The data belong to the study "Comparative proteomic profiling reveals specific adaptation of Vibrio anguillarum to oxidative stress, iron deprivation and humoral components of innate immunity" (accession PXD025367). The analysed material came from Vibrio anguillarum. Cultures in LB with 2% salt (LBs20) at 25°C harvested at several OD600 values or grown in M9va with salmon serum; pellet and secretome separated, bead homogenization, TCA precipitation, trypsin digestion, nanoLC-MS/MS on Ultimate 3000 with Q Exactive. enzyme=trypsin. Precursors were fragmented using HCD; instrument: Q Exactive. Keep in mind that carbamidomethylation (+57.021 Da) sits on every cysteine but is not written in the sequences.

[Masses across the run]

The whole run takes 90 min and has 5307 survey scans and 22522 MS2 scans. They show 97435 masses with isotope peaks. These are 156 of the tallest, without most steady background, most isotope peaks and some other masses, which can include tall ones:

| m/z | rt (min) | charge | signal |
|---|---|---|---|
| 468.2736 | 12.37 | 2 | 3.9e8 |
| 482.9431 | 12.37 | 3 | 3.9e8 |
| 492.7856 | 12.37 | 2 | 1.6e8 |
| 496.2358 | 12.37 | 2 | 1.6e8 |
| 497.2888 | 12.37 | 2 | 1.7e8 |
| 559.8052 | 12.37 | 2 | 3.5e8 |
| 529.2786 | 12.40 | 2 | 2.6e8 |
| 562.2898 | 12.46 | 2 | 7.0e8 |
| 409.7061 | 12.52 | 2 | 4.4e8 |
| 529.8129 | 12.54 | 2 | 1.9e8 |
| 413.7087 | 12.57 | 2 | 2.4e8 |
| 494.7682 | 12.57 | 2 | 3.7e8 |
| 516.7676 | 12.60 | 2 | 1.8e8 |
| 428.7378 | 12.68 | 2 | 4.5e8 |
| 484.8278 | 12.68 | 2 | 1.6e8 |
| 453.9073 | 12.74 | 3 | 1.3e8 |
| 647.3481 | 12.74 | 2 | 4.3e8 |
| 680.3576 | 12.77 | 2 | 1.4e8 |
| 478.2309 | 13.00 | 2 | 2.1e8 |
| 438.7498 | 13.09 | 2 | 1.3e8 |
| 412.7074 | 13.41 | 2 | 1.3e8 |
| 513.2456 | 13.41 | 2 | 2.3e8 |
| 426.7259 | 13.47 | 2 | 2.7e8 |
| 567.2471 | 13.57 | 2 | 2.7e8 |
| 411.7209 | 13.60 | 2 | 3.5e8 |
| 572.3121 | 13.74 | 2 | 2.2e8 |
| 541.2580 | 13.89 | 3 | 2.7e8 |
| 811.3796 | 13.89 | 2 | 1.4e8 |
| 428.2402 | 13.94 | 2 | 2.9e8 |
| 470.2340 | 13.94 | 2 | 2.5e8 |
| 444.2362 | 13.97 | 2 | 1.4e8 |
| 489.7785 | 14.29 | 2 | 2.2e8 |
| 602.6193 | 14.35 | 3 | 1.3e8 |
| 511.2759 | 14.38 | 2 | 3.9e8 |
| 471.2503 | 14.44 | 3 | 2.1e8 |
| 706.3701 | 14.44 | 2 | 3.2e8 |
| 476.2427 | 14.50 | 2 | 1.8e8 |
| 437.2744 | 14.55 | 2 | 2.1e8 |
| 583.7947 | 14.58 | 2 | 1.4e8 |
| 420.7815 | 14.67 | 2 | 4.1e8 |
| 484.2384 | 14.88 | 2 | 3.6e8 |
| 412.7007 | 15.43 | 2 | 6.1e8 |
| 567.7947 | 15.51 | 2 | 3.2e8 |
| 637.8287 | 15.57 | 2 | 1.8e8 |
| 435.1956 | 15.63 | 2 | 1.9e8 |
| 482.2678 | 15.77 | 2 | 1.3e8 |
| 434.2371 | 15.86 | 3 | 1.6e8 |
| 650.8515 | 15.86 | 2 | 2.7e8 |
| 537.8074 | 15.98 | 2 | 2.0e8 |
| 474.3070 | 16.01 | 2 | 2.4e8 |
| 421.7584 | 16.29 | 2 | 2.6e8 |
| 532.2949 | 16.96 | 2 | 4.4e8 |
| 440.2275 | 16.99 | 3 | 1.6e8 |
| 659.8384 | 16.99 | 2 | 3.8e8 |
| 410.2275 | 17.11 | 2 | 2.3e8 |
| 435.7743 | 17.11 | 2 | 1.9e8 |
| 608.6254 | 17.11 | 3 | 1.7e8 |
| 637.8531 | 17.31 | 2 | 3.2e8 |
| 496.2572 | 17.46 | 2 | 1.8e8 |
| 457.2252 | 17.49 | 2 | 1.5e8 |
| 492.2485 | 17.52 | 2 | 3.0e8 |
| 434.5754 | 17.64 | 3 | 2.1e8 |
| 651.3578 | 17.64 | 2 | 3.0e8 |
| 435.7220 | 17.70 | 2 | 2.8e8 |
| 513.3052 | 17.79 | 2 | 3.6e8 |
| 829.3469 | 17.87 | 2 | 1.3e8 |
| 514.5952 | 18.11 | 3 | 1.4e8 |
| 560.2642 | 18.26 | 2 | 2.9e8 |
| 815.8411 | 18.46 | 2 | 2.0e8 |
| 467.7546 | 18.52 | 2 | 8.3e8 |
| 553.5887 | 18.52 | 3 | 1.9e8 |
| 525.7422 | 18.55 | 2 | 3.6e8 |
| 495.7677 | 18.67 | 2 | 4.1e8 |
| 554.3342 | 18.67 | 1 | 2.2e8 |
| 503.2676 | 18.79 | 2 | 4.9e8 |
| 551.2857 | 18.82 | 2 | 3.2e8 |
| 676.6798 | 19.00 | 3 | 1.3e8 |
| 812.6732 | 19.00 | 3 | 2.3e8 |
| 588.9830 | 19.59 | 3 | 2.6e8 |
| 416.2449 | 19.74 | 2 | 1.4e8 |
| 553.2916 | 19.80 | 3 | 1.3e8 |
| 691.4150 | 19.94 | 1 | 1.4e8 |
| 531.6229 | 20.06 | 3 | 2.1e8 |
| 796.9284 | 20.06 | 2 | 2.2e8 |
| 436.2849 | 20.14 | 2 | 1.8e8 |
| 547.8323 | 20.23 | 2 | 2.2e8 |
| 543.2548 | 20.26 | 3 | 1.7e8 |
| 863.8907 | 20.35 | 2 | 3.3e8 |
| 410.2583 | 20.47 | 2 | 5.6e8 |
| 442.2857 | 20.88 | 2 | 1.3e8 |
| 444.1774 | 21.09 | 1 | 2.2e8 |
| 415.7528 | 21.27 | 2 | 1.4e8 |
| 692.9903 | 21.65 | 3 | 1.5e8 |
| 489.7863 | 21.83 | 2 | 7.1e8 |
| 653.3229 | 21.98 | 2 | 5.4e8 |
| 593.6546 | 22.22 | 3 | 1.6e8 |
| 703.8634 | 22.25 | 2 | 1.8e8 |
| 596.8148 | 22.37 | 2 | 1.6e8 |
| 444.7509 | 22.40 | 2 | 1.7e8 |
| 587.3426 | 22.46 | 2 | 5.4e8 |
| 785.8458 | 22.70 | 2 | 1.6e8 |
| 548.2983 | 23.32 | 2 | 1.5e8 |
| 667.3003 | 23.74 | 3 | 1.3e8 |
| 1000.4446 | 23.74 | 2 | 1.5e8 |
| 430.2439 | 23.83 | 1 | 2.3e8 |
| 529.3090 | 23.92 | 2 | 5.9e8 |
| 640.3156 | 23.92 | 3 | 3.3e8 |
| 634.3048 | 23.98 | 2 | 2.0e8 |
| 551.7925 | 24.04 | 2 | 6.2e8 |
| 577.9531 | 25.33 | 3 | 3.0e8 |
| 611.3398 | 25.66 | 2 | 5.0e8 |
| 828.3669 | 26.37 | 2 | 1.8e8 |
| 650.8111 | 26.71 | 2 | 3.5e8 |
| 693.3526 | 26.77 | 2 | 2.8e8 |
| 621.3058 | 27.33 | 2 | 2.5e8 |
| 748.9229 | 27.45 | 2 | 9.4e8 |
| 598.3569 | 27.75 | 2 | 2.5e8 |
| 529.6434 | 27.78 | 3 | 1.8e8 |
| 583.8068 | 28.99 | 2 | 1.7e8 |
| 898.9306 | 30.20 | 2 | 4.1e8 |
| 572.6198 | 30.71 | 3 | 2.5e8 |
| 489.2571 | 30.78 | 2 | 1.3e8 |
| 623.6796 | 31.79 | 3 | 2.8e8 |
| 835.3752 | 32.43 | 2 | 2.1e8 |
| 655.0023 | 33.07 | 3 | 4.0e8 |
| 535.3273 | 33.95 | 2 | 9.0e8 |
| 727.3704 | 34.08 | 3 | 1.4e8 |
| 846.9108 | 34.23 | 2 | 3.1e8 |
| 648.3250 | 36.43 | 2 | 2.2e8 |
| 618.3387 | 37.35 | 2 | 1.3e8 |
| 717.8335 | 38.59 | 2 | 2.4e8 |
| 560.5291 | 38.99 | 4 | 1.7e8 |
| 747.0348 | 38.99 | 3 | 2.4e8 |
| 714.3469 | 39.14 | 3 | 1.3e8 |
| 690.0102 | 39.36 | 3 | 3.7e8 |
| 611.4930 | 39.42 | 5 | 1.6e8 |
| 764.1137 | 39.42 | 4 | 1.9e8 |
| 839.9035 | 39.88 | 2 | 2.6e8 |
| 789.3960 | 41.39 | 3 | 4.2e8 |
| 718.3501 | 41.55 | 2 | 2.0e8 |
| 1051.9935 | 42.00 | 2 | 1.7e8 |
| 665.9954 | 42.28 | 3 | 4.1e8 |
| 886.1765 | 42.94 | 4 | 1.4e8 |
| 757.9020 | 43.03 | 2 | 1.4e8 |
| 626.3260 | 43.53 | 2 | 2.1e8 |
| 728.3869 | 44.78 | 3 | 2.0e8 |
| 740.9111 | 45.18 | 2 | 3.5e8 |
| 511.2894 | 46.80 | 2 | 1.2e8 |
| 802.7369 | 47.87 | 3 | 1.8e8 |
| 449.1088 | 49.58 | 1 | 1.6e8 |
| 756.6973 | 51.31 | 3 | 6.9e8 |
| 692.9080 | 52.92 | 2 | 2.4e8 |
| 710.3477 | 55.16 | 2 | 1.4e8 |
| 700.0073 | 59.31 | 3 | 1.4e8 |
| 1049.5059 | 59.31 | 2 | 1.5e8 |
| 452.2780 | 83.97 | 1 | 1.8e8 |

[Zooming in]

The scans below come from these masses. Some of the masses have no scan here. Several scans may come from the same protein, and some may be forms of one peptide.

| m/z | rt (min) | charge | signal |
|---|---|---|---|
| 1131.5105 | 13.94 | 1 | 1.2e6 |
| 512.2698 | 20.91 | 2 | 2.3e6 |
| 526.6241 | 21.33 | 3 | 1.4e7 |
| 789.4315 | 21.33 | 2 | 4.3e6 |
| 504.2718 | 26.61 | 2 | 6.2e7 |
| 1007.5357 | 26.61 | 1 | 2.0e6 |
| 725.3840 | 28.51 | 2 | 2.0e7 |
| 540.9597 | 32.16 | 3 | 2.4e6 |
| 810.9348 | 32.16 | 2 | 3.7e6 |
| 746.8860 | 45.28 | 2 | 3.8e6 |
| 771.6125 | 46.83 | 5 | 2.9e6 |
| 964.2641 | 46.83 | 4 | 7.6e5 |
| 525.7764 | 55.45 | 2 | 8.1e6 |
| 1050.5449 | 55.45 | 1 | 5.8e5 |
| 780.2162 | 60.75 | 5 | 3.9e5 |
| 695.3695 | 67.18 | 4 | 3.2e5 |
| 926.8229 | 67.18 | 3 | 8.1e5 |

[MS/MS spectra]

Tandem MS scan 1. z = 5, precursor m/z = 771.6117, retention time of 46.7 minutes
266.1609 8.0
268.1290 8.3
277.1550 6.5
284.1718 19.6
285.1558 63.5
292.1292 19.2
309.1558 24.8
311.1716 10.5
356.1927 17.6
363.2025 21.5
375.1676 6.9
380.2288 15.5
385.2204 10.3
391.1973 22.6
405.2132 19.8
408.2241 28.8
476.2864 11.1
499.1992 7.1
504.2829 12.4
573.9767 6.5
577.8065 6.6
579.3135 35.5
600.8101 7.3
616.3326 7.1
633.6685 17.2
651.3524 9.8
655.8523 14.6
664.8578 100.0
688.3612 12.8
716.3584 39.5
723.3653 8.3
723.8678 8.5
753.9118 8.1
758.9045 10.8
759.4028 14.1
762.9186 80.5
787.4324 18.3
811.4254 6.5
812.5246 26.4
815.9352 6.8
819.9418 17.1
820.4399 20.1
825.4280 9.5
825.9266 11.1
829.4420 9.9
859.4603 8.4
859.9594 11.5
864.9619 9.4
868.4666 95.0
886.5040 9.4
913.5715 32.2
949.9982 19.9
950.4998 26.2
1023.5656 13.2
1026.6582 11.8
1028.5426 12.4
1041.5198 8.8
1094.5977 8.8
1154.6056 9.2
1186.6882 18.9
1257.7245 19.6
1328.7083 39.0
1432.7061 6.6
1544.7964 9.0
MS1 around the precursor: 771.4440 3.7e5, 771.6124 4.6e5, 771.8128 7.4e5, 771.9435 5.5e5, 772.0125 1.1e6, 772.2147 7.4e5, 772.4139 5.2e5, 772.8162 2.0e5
First choice: VGAYLFVDMAHVAGLIAAGVYPNPVPHAHVVTTTTHK
Chance of being right: 0.99
Protein: Serine hydroxymethyltransferase (glyA, A0ABD4QW97)
Fragment ions:
- y2-H2O, 266.1609
- YL internal, 277.1550
- y2, 284.1718
- y5-H2O++, 285.1558
- GAY internal, 292.1292
- PNP internal, 309.1558
- NPV internal, 311.1716
- a4, 363.2025
- YPN internal, 375.1676
- y3, 385.2204
- b4, 391.1973
- GAYL internal, 405.2132
- PNPV internal, 408.2241
- a5, 476.2864
- b5, 504.2829
- y16+++, 579.3135
- y11++, 616.3326
- y17+++, 633.6685
- b6, 651.3524
- y12-H2O++, 655.8523
- y12++, 664.8578
- y6, 688.3612
- b14++, 716.3584
- y14-H2O++, 753.9118
- y14++, 762.9186
- y7, 787.4324
- y15-NH3++, 811.4254
- y15++, 819.9418
- b16-H2O++, 820.4399
- b16++, 829.4420
- y16-H2O++, 859.4603
- y16-NH3++, 859.9594
- b17++, 864.9619
- y16++, 868.4666
- y8, 886.5040
- y17++, 949.9982
- y17++ isotope, 950.4998
- y9, 1023.5656
- y10, 1094.5977
- y12, 1328.7083
- b15, 1544.7964

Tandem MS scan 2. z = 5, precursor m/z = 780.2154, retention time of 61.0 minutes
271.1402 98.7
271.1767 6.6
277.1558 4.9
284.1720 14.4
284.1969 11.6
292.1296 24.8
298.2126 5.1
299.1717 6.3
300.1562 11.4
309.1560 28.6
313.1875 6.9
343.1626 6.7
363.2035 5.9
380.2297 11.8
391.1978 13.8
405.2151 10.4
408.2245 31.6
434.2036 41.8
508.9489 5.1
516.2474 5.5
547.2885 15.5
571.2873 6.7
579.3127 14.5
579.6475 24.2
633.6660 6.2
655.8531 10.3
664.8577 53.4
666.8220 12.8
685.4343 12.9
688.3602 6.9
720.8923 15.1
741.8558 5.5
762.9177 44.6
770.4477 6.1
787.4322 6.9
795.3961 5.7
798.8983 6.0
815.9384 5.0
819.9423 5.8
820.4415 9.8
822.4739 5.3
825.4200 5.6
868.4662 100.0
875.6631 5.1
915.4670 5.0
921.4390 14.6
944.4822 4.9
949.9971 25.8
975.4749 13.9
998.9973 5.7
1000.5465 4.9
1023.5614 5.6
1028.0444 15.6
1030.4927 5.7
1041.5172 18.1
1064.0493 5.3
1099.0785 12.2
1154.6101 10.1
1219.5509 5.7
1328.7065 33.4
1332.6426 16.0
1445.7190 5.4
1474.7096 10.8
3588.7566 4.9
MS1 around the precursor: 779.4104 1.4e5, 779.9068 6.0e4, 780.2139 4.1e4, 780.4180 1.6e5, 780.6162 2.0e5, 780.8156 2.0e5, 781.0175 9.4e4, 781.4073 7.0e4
First choice: (+43.01)-VGAYLFVDMAHVAGLIAAGVYPNPVPHAHVVTTTTHK
Chance of being right: 0.40
Protein: Serine hydroxymethyltransferase (glyA, A0ABD4QW97), if the peptide is right
Fragment ions:
- b3, 271.1402
- YL internal, 277.1558
- y2, 284.1720
- GLI internal, 284.1969
- GAY internal, 292.1296
- LIA internal, 298.2126
- AAGV internal, 299.1717
- PNP internal, 309.1560
- IAAG internal, 313.1875
- AGVY internal, 391.1978
- GAYL internal, 405.2151
- PNPV internal, 408.2245
- b4, 434.2036
- y14+++, 508.9489
- b5, 547.2885
- y16+++, 579.3127
- y16+++ isotope, 579.6475
- y17+++, 633.6660
- y12-H2O++, 655.8531
- y12++, 664.8577
- y6, 688.3602
- y14++, 762.9177
- y7, 787.4322
- y15++, 819.9423
- y15++ isotope, 820.4415
- y16++, 868.4662
- y17++, 949.9971
- y9, 1023.5614
- y19++, 1028.0444
- y21++, 1099.0785
- y12, 1328.7065
- b14, 1474.7096

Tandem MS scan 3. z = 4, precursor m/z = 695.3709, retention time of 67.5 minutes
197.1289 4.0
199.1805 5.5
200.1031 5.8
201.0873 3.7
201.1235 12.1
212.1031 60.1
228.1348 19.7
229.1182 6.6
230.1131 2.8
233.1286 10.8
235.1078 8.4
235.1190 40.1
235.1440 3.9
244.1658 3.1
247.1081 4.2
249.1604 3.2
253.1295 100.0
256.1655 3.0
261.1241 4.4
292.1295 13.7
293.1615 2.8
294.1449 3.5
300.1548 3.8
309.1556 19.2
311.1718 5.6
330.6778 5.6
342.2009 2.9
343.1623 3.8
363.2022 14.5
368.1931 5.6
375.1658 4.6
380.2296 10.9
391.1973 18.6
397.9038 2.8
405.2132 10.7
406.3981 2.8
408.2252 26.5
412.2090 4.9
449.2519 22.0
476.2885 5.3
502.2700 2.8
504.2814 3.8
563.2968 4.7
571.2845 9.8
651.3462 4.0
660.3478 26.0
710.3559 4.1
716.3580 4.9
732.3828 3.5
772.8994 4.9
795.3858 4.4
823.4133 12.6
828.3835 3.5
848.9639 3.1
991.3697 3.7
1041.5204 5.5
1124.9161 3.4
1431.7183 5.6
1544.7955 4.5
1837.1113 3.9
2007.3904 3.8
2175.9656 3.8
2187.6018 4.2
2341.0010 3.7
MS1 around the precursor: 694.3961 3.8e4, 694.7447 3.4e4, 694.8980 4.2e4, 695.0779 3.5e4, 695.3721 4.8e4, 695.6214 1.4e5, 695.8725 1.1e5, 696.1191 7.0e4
Against scan 1, this peptide measures about 1075.57 Da lighter. The peaks in common include that scan's b4, b5, b6, b14++ and b15. Moved by the same mass, divided by the ion's charge: scan 1's y16++ to 330.6778 (y6++ here), y17++ to 412.2090 (y7++ here).
First choice: VGAYLFVDMAHVAGLIAAGVYPNPVPH
Chance of being right: 0.90
Protein: Serine hydroxymethyltransferase (glyA, A0ABD4QW97)
Fragment ions:
- AAG internal, 200.1031
- b3, 228.1348
- y2-H2O, 235.1190
- y2, 253.1295
- IAA internal, 256.1655
- GAY internal, 292.1295
- PNP internal, 309.1556
- NPV internal, 311.1718
- y6++, 330.6778
- a4, 363.2022
- YPN internal, 375.1658
- b4, 391.1973
- GAYL internal, 405.2132
- PNPV internal, 408.2252
- y7++, 412.2090
- y4, 449.2519
- a5, 476.2885
- b5, 504.2814
- y5, 563.2968
- b6, 651.3462
- y6, 660.3478
- b14++, 716.3580
- b15++, 772.8994
- y7, 823.4133
- b14, 1431.7183
- b15, 1544.7955

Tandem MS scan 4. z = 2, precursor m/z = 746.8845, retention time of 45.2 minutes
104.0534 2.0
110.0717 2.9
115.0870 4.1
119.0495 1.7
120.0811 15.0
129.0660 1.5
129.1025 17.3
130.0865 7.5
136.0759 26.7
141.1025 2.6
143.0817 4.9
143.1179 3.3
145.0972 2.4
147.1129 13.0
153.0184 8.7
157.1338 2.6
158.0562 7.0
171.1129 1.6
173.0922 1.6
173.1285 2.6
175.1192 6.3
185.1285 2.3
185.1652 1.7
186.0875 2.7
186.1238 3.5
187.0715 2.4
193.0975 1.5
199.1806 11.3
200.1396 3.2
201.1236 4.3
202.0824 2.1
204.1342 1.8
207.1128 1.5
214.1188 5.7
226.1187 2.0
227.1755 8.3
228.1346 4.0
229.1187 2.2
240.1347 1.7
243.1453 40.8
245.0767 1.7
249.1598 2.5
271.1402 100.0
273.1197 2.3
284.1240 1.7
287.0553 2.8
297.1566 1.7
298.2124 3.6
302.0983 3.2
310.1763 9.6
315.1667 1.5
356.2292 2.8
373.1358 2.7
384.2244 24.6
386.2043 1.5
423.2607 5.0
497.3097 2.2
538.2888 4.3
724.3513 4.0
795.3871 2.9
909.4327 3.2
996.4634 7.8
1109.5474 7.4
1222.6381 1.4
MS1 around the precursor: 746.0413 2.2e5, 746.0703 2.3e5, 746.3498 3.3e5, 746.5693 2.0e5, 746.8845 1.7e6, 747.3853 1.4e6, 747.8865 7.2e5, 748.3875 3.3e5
First choice: (+43.01)-GGLILSNAGEDLYK
Chance of being right: 0.90
Protein: Serine hydroxymethyltransferase (glyA, A0ABD4QW97)
Fragment ions:
- AG internal, 129.0660
- y1-H2O, 129.1025
- y1-NH3, 130.0865
- Y immonium, 136.0759
- GL-CO internal, 143.1179
- y1, 147.1129
- b2, 158.0562
- GL internal, 171.1129
- LS-CO internal, 173.1285
- NA internal, 186.0875
- GE internal, 187.0715
- LI-CO internal, 199.1806
- LS internal, 201.1236
- SN internal, 202.0824
- LI internal, 227.1755
- DL internal, 229.1187
- a3, 243.1453
- ED internal, 245.0767
- b3, 271.1402
- SNA internal, 273.1197
- LSN-H2O internal, 297.1566
- GED internal, 302.0983
- y2, 310.1763
- LSN internal, 315.1667
- a4, 356.2292
- AGED internal, 373.1358
- b4, 384.2244
- LSNA internal, 386.2043
- y3, 423.2607
- b5, 497.3097
- y4, 538.2888
- y6, 724.3513
- y7, 795.3871
- y8, 909.4327
- y9, 996.4634
- y10, 1109.5474
- y11, 1222.6381

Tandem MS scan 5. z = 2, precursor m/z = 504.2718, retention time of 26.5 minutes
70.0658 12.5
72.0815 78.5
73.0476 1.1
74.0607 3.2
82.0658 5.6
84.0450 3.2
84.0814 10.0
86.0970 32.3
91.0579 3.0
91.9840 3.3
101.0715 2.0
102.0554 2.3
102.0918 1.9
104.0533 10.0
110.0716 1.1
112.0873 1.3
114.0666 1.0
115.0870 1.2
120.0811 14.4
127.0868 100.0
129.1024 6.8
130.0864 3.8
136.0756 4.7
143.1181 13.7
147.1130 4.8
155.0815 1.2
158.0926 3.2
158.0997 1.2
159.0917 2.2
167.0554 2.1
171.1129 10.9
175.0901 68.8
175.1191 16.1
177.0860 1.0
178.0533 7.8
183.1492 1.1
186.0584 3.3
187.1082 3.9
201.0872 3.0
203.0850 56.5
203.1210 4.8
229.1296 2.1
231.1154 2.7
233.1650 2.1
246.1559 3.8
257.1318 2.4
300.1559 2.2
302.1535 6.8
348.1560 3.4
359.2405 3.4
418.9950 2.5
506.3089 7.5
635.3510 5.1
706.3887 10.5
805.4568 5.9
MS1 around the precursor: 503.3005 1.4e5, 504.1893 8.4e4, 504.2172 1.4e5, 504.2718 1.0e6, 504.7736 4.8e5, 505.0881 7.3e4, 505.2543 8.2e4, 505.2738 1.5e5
First choice: AMVAEFLAR
Chance of being right: 0.99
Protein: Serine hydroxymethyltransferase (glyA, A0ABD4QW97)
Fragment ions:
- V immonium, 72.0815
- E-H2O immonium, 84.0450
- L/I immonium, 86.0970
- E immonium, 102.0554
- M immonium, 104.0533
- R-NH3 immonium, 112.0873
- F immonium, 120.0811
- VA-CO internal, 143.1181
- y1-NH3, 158.0926
- VA internal, 171.1129
- a2, 175.0901
- y1, 175.1191
- AE internal, 201.0872
- b2, 203.0850
- MV-CO internal, 203.1210
- y2-NH3, 229.1296
- MV internal, 231.1154
- y2, 246.1559
- VAE internal, 300.1559
- b3, 302.1535
- AEF internal, 348.1560
- y3, 359.2405
- y4, 506.3089
- y5, 635.3510
- y6, 706.3887
- y7, 805.4568

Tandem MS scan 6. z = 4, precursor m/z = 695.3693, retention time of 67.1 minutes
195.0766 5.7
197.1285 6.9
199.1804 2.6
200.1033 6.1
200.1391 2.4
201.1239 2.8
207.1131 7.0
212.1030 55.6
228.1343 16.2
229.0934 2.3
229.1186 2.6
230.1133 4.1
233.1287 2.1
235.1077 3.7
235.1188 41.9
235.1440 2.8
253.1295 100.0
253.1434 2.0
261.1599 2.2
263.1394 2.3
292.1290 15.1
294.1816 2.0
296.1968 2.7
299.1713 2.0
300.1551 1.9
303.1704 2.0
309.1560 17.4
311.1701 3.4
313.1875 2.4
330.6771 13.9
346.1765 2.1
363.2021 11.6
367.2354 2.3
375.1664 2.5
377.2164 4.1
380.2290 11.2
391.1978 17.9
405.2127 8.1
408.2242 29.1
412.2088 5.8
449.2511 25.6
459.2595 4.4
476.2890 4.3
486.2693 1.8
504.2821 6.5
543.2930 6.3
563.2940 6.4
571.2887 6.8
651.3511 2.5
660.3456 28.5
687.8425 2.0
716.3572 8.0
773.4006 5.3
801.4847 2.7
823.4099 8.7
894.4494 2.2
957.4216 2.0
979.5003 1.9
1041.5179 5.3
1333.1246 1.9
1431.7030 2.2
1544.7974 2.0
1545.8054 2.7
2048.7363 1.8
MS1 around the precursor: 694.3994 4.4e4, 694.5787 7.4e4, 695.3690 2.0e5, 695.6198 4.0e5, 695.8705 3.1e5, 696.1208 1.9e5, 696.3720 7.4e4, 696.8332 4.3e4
Same precursor as scan 3 and at about the same time. Shared peaks include scan 3's b15, y2, y4, y5, y6, y6++, y7 and y7++.
First choice: VGAYLFVDMAHVAGLIAAGVYPNPVPH
Chance of being right: 0.99
Protein: Serine hydroxymethyltransferase (glyA, A0ABD4QW97)
Fragment ions:
- PV internal, 197.1285
- AAG internal, 200.1033
- a3, 200.1391
- AY-CO internal, 207.1131
- PN internal, 212.1030
- b3, 228.1343
- AY internal, 235.1077
- y2-H2O, 235.1188
- VY-CO internal, 235.1440
- y2, 253.1295
- LF internal, 261.1599
- VY internal, 263.1394
- GAY internal, 292.1290
- PVP internal, 294.1816
- AAGV internal, 299.1713
- PNP internal, 309.1560
- NPV internal, 311.1701
- IAAG internal, 313.1875
- y6++, 330.6771
- a4, 363.2021
- YPN internal, 375.1664
- b4, 391.1978
- GAYL internal, 405.2127
- PNPV internal, 408.2242
- y7++, 412.2088
- y4, 449.2511
- a5, 476.2890
- b5-H2O, 486.2693
- b5, 504.2821
- y5, 563.2940
- b6, 651.3511
- y6, 660.3456
- b13++, 687.8425
- b14++, 716.3572
- y7, 823.4099
- y9, 979.5003
- b14, 1431.7030
- b15, 1544.7974
- b15 isotope, 1545.8054

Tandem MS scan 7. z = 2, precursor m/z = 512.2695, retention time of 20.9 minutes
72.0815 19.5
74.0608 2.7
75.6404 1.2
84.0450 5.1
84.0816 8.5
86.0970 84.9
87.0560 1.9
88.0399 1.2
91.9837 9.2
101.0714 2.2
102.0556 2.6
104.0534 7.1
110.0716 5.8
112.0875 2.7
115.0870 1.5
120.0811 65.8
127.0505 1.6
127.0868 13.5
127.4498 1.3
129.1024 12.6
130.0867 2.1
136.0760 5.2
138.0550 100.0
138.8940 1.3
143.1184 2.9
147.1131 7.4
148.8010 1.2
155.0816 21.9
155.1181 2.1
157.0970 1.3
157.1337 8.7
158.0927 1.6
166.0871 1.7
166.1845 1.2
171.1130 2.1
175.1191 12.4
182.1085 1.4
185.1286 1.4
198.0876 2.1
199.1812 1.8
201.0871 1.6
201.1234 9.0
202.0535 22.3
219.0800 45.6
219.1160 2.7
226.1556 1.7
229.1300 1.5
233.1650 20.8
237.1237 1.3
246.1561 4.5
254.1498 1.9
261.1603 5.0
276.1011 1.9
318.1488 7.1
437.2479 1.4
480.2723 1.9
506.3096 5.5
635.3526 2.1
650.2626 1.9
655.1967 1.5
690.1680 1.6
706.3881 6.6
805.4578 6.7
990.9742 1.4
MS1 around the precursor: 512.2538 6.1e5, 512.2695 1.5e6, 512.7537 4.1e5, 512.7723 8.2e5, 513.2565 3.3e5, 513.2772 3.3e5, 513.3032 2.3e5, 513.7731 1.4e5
Compared with scan 5, this peptide measures about 16.00 Da heavier. The peaks in common include that scan's y1, y2, y4, y5, y6 and y7. Shifted by that mass: that scan's b2 to 219.0800, b3 to 318.1488.
First choice: AM(+15.99)VAEFLAR
Chance of being right: 0.99
Protein: Serine hydroxymethyltransferase (glyA, A0ABD4QW97)
Fragment ions:
- V immonium, 72.0815
- E-H2O immonium, 84.0450
- L/I immonium, 86.0970
- E immonium, 102.0556
- M immonium, 104.0534
- R-NH3 immonium, 112.0875
- F immonium, 120.0811
- VA-CO internal, 143.1184
- b2-CH4SO, 155.0816
- LA-CO internal, 157.1337
- y1-NH3, 158.0927
- VA internal, 171.1130
- y1, 175.1191
- LA internal, 185.1286
- AE internal, 201.0871
- b2, 219.0800
- y2-NH3, 229.1300
- FL-CO internal, 233.1650
- y2, 246.1561
- b3-CH4SO, 254.1498
- FL internal, 261.1603
- b3, 318.1488
- p-CH4SO++, 480.2723
- y4, 506.3096
- y5, 635.3526
- y6, 706.3881
- y7, 805.4578

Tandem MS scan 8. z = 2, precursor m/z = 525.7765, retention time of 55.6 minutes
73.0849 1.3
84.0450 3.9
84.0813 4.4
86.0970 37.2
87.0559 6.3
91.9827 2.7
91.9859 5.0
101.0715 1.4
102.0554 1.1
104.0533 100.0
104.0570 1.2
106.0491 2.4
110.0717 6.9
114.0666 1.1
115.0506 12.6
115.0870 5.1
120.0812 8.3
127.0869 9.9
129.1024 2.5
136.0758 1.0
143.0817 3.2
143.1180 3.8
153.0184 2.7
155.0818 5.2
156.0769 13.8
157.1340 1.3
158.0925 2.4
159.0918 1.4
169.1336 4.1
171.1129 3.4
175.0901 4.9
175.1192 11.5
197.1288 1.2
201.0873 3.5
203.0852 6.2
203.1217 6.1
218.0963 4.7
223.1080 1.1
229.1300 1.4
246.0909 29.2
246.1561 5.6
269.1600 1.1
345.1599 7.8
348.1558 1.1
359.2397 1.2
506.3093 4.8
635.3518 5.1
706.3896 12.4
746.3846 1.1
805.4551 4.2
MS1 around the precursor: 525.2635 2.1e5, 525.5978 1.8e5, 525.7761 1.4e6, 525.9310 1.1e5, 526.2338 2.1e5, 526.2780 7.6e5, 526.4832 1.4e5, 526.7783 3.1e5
Relative to scan 5, this peptide measures about 43.01 Da heavier. The peaks in common include that scan's y1, y2, y3, y4, y5, y6 and y7. Moved by the same mass: scan 5's b2 to 246.0909, b3 to 345.1599.
First choice: (+43.01)-AMVAEFLAR
Chance of being right: 0.90
Protein: Serine hydroxymethyltransferase (glyA, A0ABD4QW97)
Fragment ions:
- E-H2O immonium, 84.0450
- L/I immonium, 86.0970
- a1, 87.0559
- E immonium, 102.0554
- M immonium, 104.0533
- b1, 115.0506
- F immonium, 120.0812
- VA-CO internal, 143.1180
- y1-NH3, 158.0925
- VA internal, 171.1129
- y1, 175.1192
- AE internal, 201.0873
- a2, 218.0963
- y2-NH3, 229.1300
- b2, 246.0909
- y2, 246.1561
- b3, 345.1599
- AEF internal, 348.1558
- y3, 359.2397
- y4, 506.3093
- y5, 635.3518
- y6, 706.3896
- y7, 805.4551

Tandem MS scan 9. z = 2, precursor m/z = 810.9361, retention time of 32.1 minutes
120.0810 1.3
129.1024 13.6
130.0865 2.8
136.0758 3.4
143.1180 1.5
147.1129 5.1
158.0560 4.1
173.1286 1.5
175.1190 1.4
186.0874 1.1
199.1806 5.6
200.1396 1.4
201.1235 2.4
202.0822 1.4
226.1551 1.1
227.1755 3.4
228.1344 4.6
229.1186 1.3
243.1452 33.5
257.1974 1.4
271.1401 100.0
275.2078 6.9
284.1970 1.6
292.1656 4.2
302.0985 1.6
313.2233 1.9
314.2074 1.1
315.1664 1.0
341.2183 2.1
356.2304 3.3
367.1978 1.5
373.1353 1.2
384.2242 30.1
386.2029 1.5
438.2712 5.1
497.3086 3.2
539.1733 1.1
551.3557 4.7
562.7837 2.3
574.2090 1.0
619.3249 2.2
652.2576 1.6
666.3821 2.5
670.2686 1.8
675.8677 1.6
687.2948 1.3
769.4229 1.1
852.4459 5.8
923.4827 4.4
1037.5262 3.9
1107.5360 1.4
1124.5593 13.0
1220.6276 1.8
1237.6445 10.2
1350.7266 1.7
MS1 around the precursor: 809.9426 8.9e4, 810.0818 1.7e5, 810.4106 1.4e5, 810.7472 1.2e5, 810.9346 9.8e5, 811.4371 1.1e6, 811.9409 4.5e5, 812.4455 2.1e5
Compared with scan 4, this peptide measures about 128.10 Da heavier. Recurring here: scan 4's b2, b3, b4, b5 and y1. Shifted by that mass: that scan's y2 to 438.2712 (y3 here), y3 to 551.3557 (y4 here), y4 to 666.3821 (y5 here), y6 to 852.4459 (y7 here), y7 to 923.4827 (y8 here).
First choice: (+43.01)-GGLILSNAGEDLYKK
Chance of being right: 0.85
Protein: Serine hydroxymethyltransferase (glyA, A0ABD4QW97)
Fragment ions:
- y1-H2O, 129.1024
- y1-NH3, 130.0865
- Y immonium, 136.0758
- y1, 147.1129
- b2, 158.0560
- LS-CO internal, 173.1286
- NA internal, 186.0874
- LI-CO internal, 199.1806
- LS internal, 201.1235
- SN internal, 202.0822
- LI internal, 227.1755
- DL internal, 229.1186
- a3, 243.1452
- y2-H2O, 257.1974
- b3, 271.1401
- y2, 275.2078
- GLI internal, 284.1970
- YK internal, 292.1656
- GED internal, 302.0985
- ILS internal, 314.2074
- LSN internal, 315.1664
- a4, 356.2304
- AGED internal, 373.1353
- b4, 384.2242
- LSNA internal, 386.2029
- y3, 438.2712
- b5, 497.3086
- y4, 551.3557
- y10++, 562.7837
- y11++, 619.3249
- y5, 666.3821
- y12++, 675.8677
- b8, 769.4229
- y7, 852.4459
- y8, 923.4827
- y9, 1037.5262
- y10-NH3, 1107.5360
- y10, 1124.5593
- y11, 1237.6445
- y12, 1350.7266

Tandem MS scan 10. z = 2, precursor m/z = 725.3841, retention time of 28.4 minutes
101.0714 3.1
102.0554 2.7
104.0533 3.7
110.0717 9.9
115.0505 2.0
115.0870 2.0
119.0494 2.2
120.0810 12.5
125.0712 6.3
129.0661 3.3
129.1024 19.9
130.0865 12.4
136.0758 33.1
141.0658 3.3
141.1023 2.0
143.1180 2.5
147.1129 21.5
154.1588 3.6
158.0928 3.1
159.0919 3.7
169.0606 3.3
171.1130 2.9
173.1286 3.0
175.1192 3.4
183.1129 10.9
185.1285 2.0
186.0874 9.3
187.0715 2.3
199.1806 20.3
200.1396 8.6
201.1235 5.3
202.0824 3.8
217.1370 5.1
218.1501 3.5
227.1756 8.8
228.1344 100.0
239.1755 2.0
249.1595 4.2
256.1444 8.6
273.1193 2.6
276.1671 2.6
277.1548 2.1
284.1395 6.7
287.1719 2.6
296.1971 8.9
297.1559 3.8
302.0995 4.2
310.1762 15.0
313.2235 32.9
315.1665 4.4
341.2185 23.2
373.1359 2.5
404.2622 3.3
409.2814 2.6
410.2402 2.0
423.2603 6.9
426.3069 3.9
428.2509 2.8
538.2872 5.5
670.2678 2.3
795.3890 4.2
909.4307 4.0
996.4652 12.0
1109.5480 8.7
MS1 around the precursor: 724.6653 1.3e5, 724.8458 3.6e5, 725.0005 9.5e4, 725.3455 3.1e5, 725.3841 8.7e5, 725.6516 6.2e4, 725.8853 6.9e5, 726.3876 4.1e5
Against scan 4, the neutral mass is about 43.00 Da lighter. The peaks in common include scan 4's y1, y2, y3, y4, y7, y8, y9 and y10. Moved by the same mass: that scan's b2 to 115.0505, b3 to 228.1344, b4 to 341.2185.
First choice: GGLILSNAGEDLYK
Chance of being right: 0.99
Protein: Serine hydroxymethyltransferase (glyA, A0ABD4QW97)
Fragment ions:
- AG-CO internal, 101.0714
- E immonium, 102.0554
- b2, 115.0505
- AG internal, 129.0661
- y1-H2O, 129.1024
- y1-NH3, 130.0865
- Y immonium, 136.0758
- GL-CO internal, 143.1180
- y1, 147.1129
- NA-CO internal, 158.0928
- GE-H2O internal, 169.0606
- GL internal, 171.1130
- LS-CO internal, 173.1286
- LS-H2O internal, 183.1129
- NA internal, 186.0874
- GE internal, 187.0715
- LI-CO internal, 199.1806
- a3, 200.1396
- LS internal, 201.1235
- SN internal, 202.0824
- LI internal, 227.1756
- b3, 228.1344
- LY-CO internal, 249.1595
- SNA internal, 273.1193
- LY internal, 277.1548
- LSN-H2O internal, 297.1559
- GED internal, 302.0995
- y2, 310.1762
- a4, 313.2235
- LSN internal, 315.1665
- b4, 341.2185
- AGED internal, 373.1359
- y3, 423.2603
- ILSN internal, 428.2509
- y4, 538.2872
- y7, 795.3890
- y8, 909.4307
- y9, 996.4652
- y10, 1109.5480

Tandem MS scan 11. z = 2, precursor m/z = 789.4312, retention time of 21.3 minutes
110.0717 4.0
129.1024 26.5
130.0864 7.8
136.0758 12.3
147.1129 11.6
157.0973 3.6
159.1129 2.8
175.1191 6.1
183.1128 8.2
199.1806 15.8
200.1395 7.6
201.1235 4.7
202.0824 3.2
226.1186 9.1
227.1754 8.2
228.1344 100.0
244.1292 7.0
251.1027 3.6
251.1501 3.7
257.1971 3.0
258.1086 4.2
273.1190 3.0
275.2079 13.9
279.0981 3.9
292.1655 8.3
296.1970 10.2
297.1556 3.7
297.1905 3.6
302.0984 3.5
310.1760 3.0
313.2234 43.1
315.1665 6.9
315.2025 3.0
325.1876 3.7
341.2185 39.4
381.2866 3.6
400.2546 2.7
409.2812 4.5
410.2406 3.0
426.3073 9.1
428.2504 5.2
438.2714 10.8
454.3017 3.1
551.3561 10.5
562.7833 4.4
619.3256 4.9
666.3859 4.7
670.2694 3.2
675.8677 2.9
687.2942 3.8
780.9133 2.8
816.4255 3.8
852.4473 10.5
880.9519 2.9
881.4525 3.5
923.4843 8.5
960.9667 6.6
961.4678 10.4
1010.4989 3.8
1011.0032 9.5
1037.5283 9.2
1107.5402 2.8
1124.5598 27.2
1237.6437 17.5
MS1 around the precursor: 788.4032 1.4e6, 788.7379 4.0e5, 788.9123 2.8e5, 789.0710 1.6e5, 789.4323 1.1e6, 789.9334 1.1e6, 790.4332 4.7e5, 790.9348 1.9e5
Against scan 9, this peptide measures about 43.01 Da lighter. Recurring here: scan 9's y7, y8, y9, y10, y10++, y11, y11++ and y12++. Moved by the same mass: scan 9's b3 to 228.1344, b4 to 341.2185, b5 to 454.3017.
First choice: GGLILSNAGEDLYKK
Chance of being right: 0.99
Protein: Serine hydroxymethyltransferase (glyA, A0ABD4QW97)
Fragment ions:
- y1-H2O, 129.1024
- y1-NH3, 130.0864
- Y immonium, 136.0758
- y1, 147.1129
- LS-H2O internal, 183.1128
- LI-CO internal, 199.1806
- a3, 200.1395
- LS internal, 201.1235
- SN internal, 202.0824
- LI internal, 227.1754
- b3, 228.1344
- y2-H2O, 257.1971
- AGE internal, 258.1086
- SNA internal, 273.1190
- y2, 275.2079
- YK internal, 292.1655
- LSN-H2O internal, 297.1556
- GED internal, 302.0984
- a4, 313.2234
- LSN internal, 315.1665
- b4, 341.2185
- a5, 426.3073
- ILSN internal, 428.2504
- y3, 438.2714
- b5, 454.3017
- y4, 551.3561
- y10++, 562.7833
- y11++, 619.3256
- y5, 666.3859
- y12++, 675.8677
- p-NH3++, 780.9133
- y7, 852.4473
- y8, 923.4843
- y9, 1037.5283
- y10-NH3, 1107.5402
- y10, 1124.5598
- y11, 1237.6437

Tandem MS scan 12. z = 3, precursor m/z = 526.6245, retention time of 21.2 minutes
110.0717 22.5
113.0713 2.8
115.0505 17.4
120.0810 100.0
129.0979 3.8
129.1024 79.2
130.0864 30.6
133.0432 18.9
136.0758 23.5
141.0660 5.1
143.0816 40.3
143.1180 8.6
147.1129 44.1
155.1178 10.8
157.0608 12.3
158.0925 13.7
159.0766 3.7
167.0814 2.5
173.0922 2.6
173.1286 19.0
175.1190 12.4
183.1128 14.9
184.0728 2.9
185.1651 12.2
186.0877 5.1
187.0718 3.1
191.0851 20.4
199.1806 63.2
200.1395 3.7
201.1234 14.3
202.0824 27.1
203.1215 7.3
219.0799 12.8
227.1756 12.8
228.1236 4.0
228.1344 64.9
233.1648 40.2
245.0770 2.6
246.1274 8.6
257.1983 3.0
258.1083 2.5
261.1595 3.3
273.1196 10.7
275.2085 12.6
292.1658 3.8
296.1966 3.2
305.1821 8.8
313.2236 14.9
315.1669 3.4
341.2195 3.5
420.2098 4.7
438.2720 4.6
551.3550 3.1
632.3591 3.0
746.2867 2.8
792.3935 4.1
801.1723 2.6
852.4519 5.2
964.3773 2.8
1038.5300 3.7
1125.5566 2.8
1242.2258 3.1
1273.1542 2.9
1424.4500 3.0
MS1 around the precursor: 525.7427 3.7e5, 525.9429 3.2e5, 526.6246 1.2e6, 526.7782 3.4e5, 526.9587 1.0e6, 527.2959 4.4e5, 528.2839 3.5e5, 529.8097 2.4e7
Same neutral mass as scan 11, in a different charge state and at about the same time. The peaks in common include scan 11's b3, b4, y1, y2, y3, y4 and y7.
First choice: GGLILSNAGEDLYKK
Chance of being right: 0.99
Protein: Serine hydroxymethyltransferase (glyA, A0ABD4QW97)
Fragment ions:
- b2, 115.0505
- y1-H2O, 129.1024
- y1-NH3, 130.0864
- Y immonium, 136.0758
- y1, 147.1129
- a3, 200.1395
- b3, 228.1344
- y2-H2O, 257.1983
- AGE internal, 258.1083
- SNA internal, 273.1196
- y2, 275.2085
- a4, 313.2236
- LSN internal, 315.1669
- b4, 341.2195
- y3, 438.2720
- y4, 551.3550
- y7, 852.4519

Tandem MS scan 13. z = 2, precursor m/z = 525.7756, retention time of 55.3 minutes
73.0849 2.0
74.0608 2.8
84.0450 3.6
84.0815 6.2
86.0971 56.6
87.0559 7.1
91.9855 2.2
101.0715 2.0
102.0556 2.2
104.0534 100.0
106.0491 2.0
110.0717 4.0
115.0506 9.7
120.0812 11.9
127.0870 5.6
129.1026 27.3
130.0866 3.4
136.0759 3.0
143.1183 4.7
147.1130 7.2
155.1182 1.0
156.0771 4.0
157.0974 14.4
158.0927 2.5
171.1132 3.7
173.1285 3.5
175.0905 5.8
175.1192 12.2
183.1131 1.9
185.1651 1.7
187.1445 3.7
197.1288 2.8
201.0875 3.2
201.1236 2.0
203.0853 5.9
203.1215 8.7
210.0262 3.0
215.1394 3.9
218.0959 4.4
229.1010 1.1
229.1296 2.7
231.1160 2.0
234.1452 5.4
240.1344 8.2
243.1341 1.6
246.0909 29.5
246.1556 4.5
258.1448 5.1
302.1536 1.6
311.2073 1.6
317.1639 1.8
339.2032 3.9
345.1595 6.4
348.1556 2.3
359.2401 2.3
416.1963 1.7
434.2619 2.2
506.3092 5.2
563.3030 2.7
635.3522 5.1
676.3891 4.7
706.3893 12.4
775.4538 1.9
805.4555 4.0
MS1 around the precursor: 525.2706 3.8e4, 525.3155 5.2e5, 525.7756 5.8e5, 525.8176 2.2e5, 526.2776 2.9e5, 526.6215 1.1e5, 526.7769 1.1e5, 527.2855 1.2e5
Same precursor as scan 8 and at about the same time. Shared peaks include scan 8's b3, y1, y2, y3, y4, y5, y6 and y7.
First choice: (+43.01)-AMVAEFLAR
Chance of being right: 0.85
Protein: Serine hydroxymethyltransferase (glyA, A0ABD4QW97)
Fragment ions:
- E-H2O immonium, 84.0450
- L/I immonium, 86.0971
- a1, 87.0559
- E immonium, 102.0556
- M immonium, 104.0534
- b1, 115.0506
- F immonium, 120.0812
- VA-CO internal, 143.1183
- y1-NH3, 158.0927
- VA internal, 171.1132
- y1, 175.1192
- AE internal, 201.0875
- MV-CO internal, 203.1215
- a2, 218.0959
- y2-NH3, 229.1296
- MV internal, 231.1160
- b2, 246.0909
- y2, 246.1556
- MVA internal, 302.1536
- a3, 317.1639
- b3, 345.1595
- AEF internal, 348.1556
- y3, 359.2401
- b4, 416.1963
- y4, 506.3092
- y5, 635.3522
- y6, 706.3893
- y7, 805.4555

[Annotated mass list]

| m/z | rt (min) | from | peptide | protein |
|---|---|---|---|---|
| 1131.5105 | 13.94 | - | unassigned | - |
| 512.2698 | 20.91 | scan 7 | AM(+15.99)VAEFLAR | glyA |
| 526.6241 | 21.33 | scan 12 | GGLILSNAGEDLYKK | glyA |
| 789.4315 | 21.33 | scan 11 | GGLILSNAGEDLYKK | glyA |
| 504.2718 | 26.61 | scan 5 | AMVAEFLAR | glyA |
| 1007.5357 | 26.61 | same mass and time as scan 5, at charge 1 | AMVAEFLAR | glyA |
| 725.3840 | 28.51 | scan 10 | GGLILSNAGEDLYK | glyA |
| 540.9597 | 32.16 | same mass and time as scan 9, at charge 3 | (+43.01)-GGLILSNAGEDLYKK | glyA |
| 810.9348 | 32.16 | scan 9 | (+43.01)-GGLILSNAGEDLYKK | glyA |
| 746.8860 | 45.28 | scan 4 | (+43.01)-GGLILSNAGEDLYK | glyA |
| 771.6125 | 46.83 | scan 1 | VGAYLFVDMAHVAGLIAAGVYPNPVPHAHVVTTTTHK | glyA |
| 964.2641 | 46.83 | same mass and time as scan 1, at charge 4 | VGAYLFVDMAHVAGLIAAGVYPNPVPHAHVVTTTTHK | glyA |
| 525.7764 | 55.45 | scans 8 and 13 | (+43.01)-AMVAEFLAR | glyA |
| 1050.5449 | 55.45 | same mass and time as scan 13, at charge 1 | (+43.01)-AMVAEFLAR | glyA |
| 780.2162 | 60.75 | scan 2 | (+43.01)-VGAYLFVDMAHVAGLIAAGVYPNPVPHAHVVTTTTHK (only a guess) | glyA, if the peptide is right |
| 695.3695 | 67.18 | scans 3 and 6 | VGAYLFVDMAHVAGLIAAGVYPNPVPH | glyA |
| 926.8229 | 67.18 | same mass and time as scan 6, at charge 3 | VGAYLFVDMAHVAGLIAAGVYPNPVPH | glyA |

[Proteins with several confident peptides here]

- Scans 1, 3, 4, 5, 6, 7, 8, 9, 10, 11, 12 and 13: 5 peptides of Serine hydroxymethyltransferase (glyA, A0ABD4QW97). These scans cover residues 193-229, 236-250 and 296-304 of its 416 residues. Scan 2 may belong here too.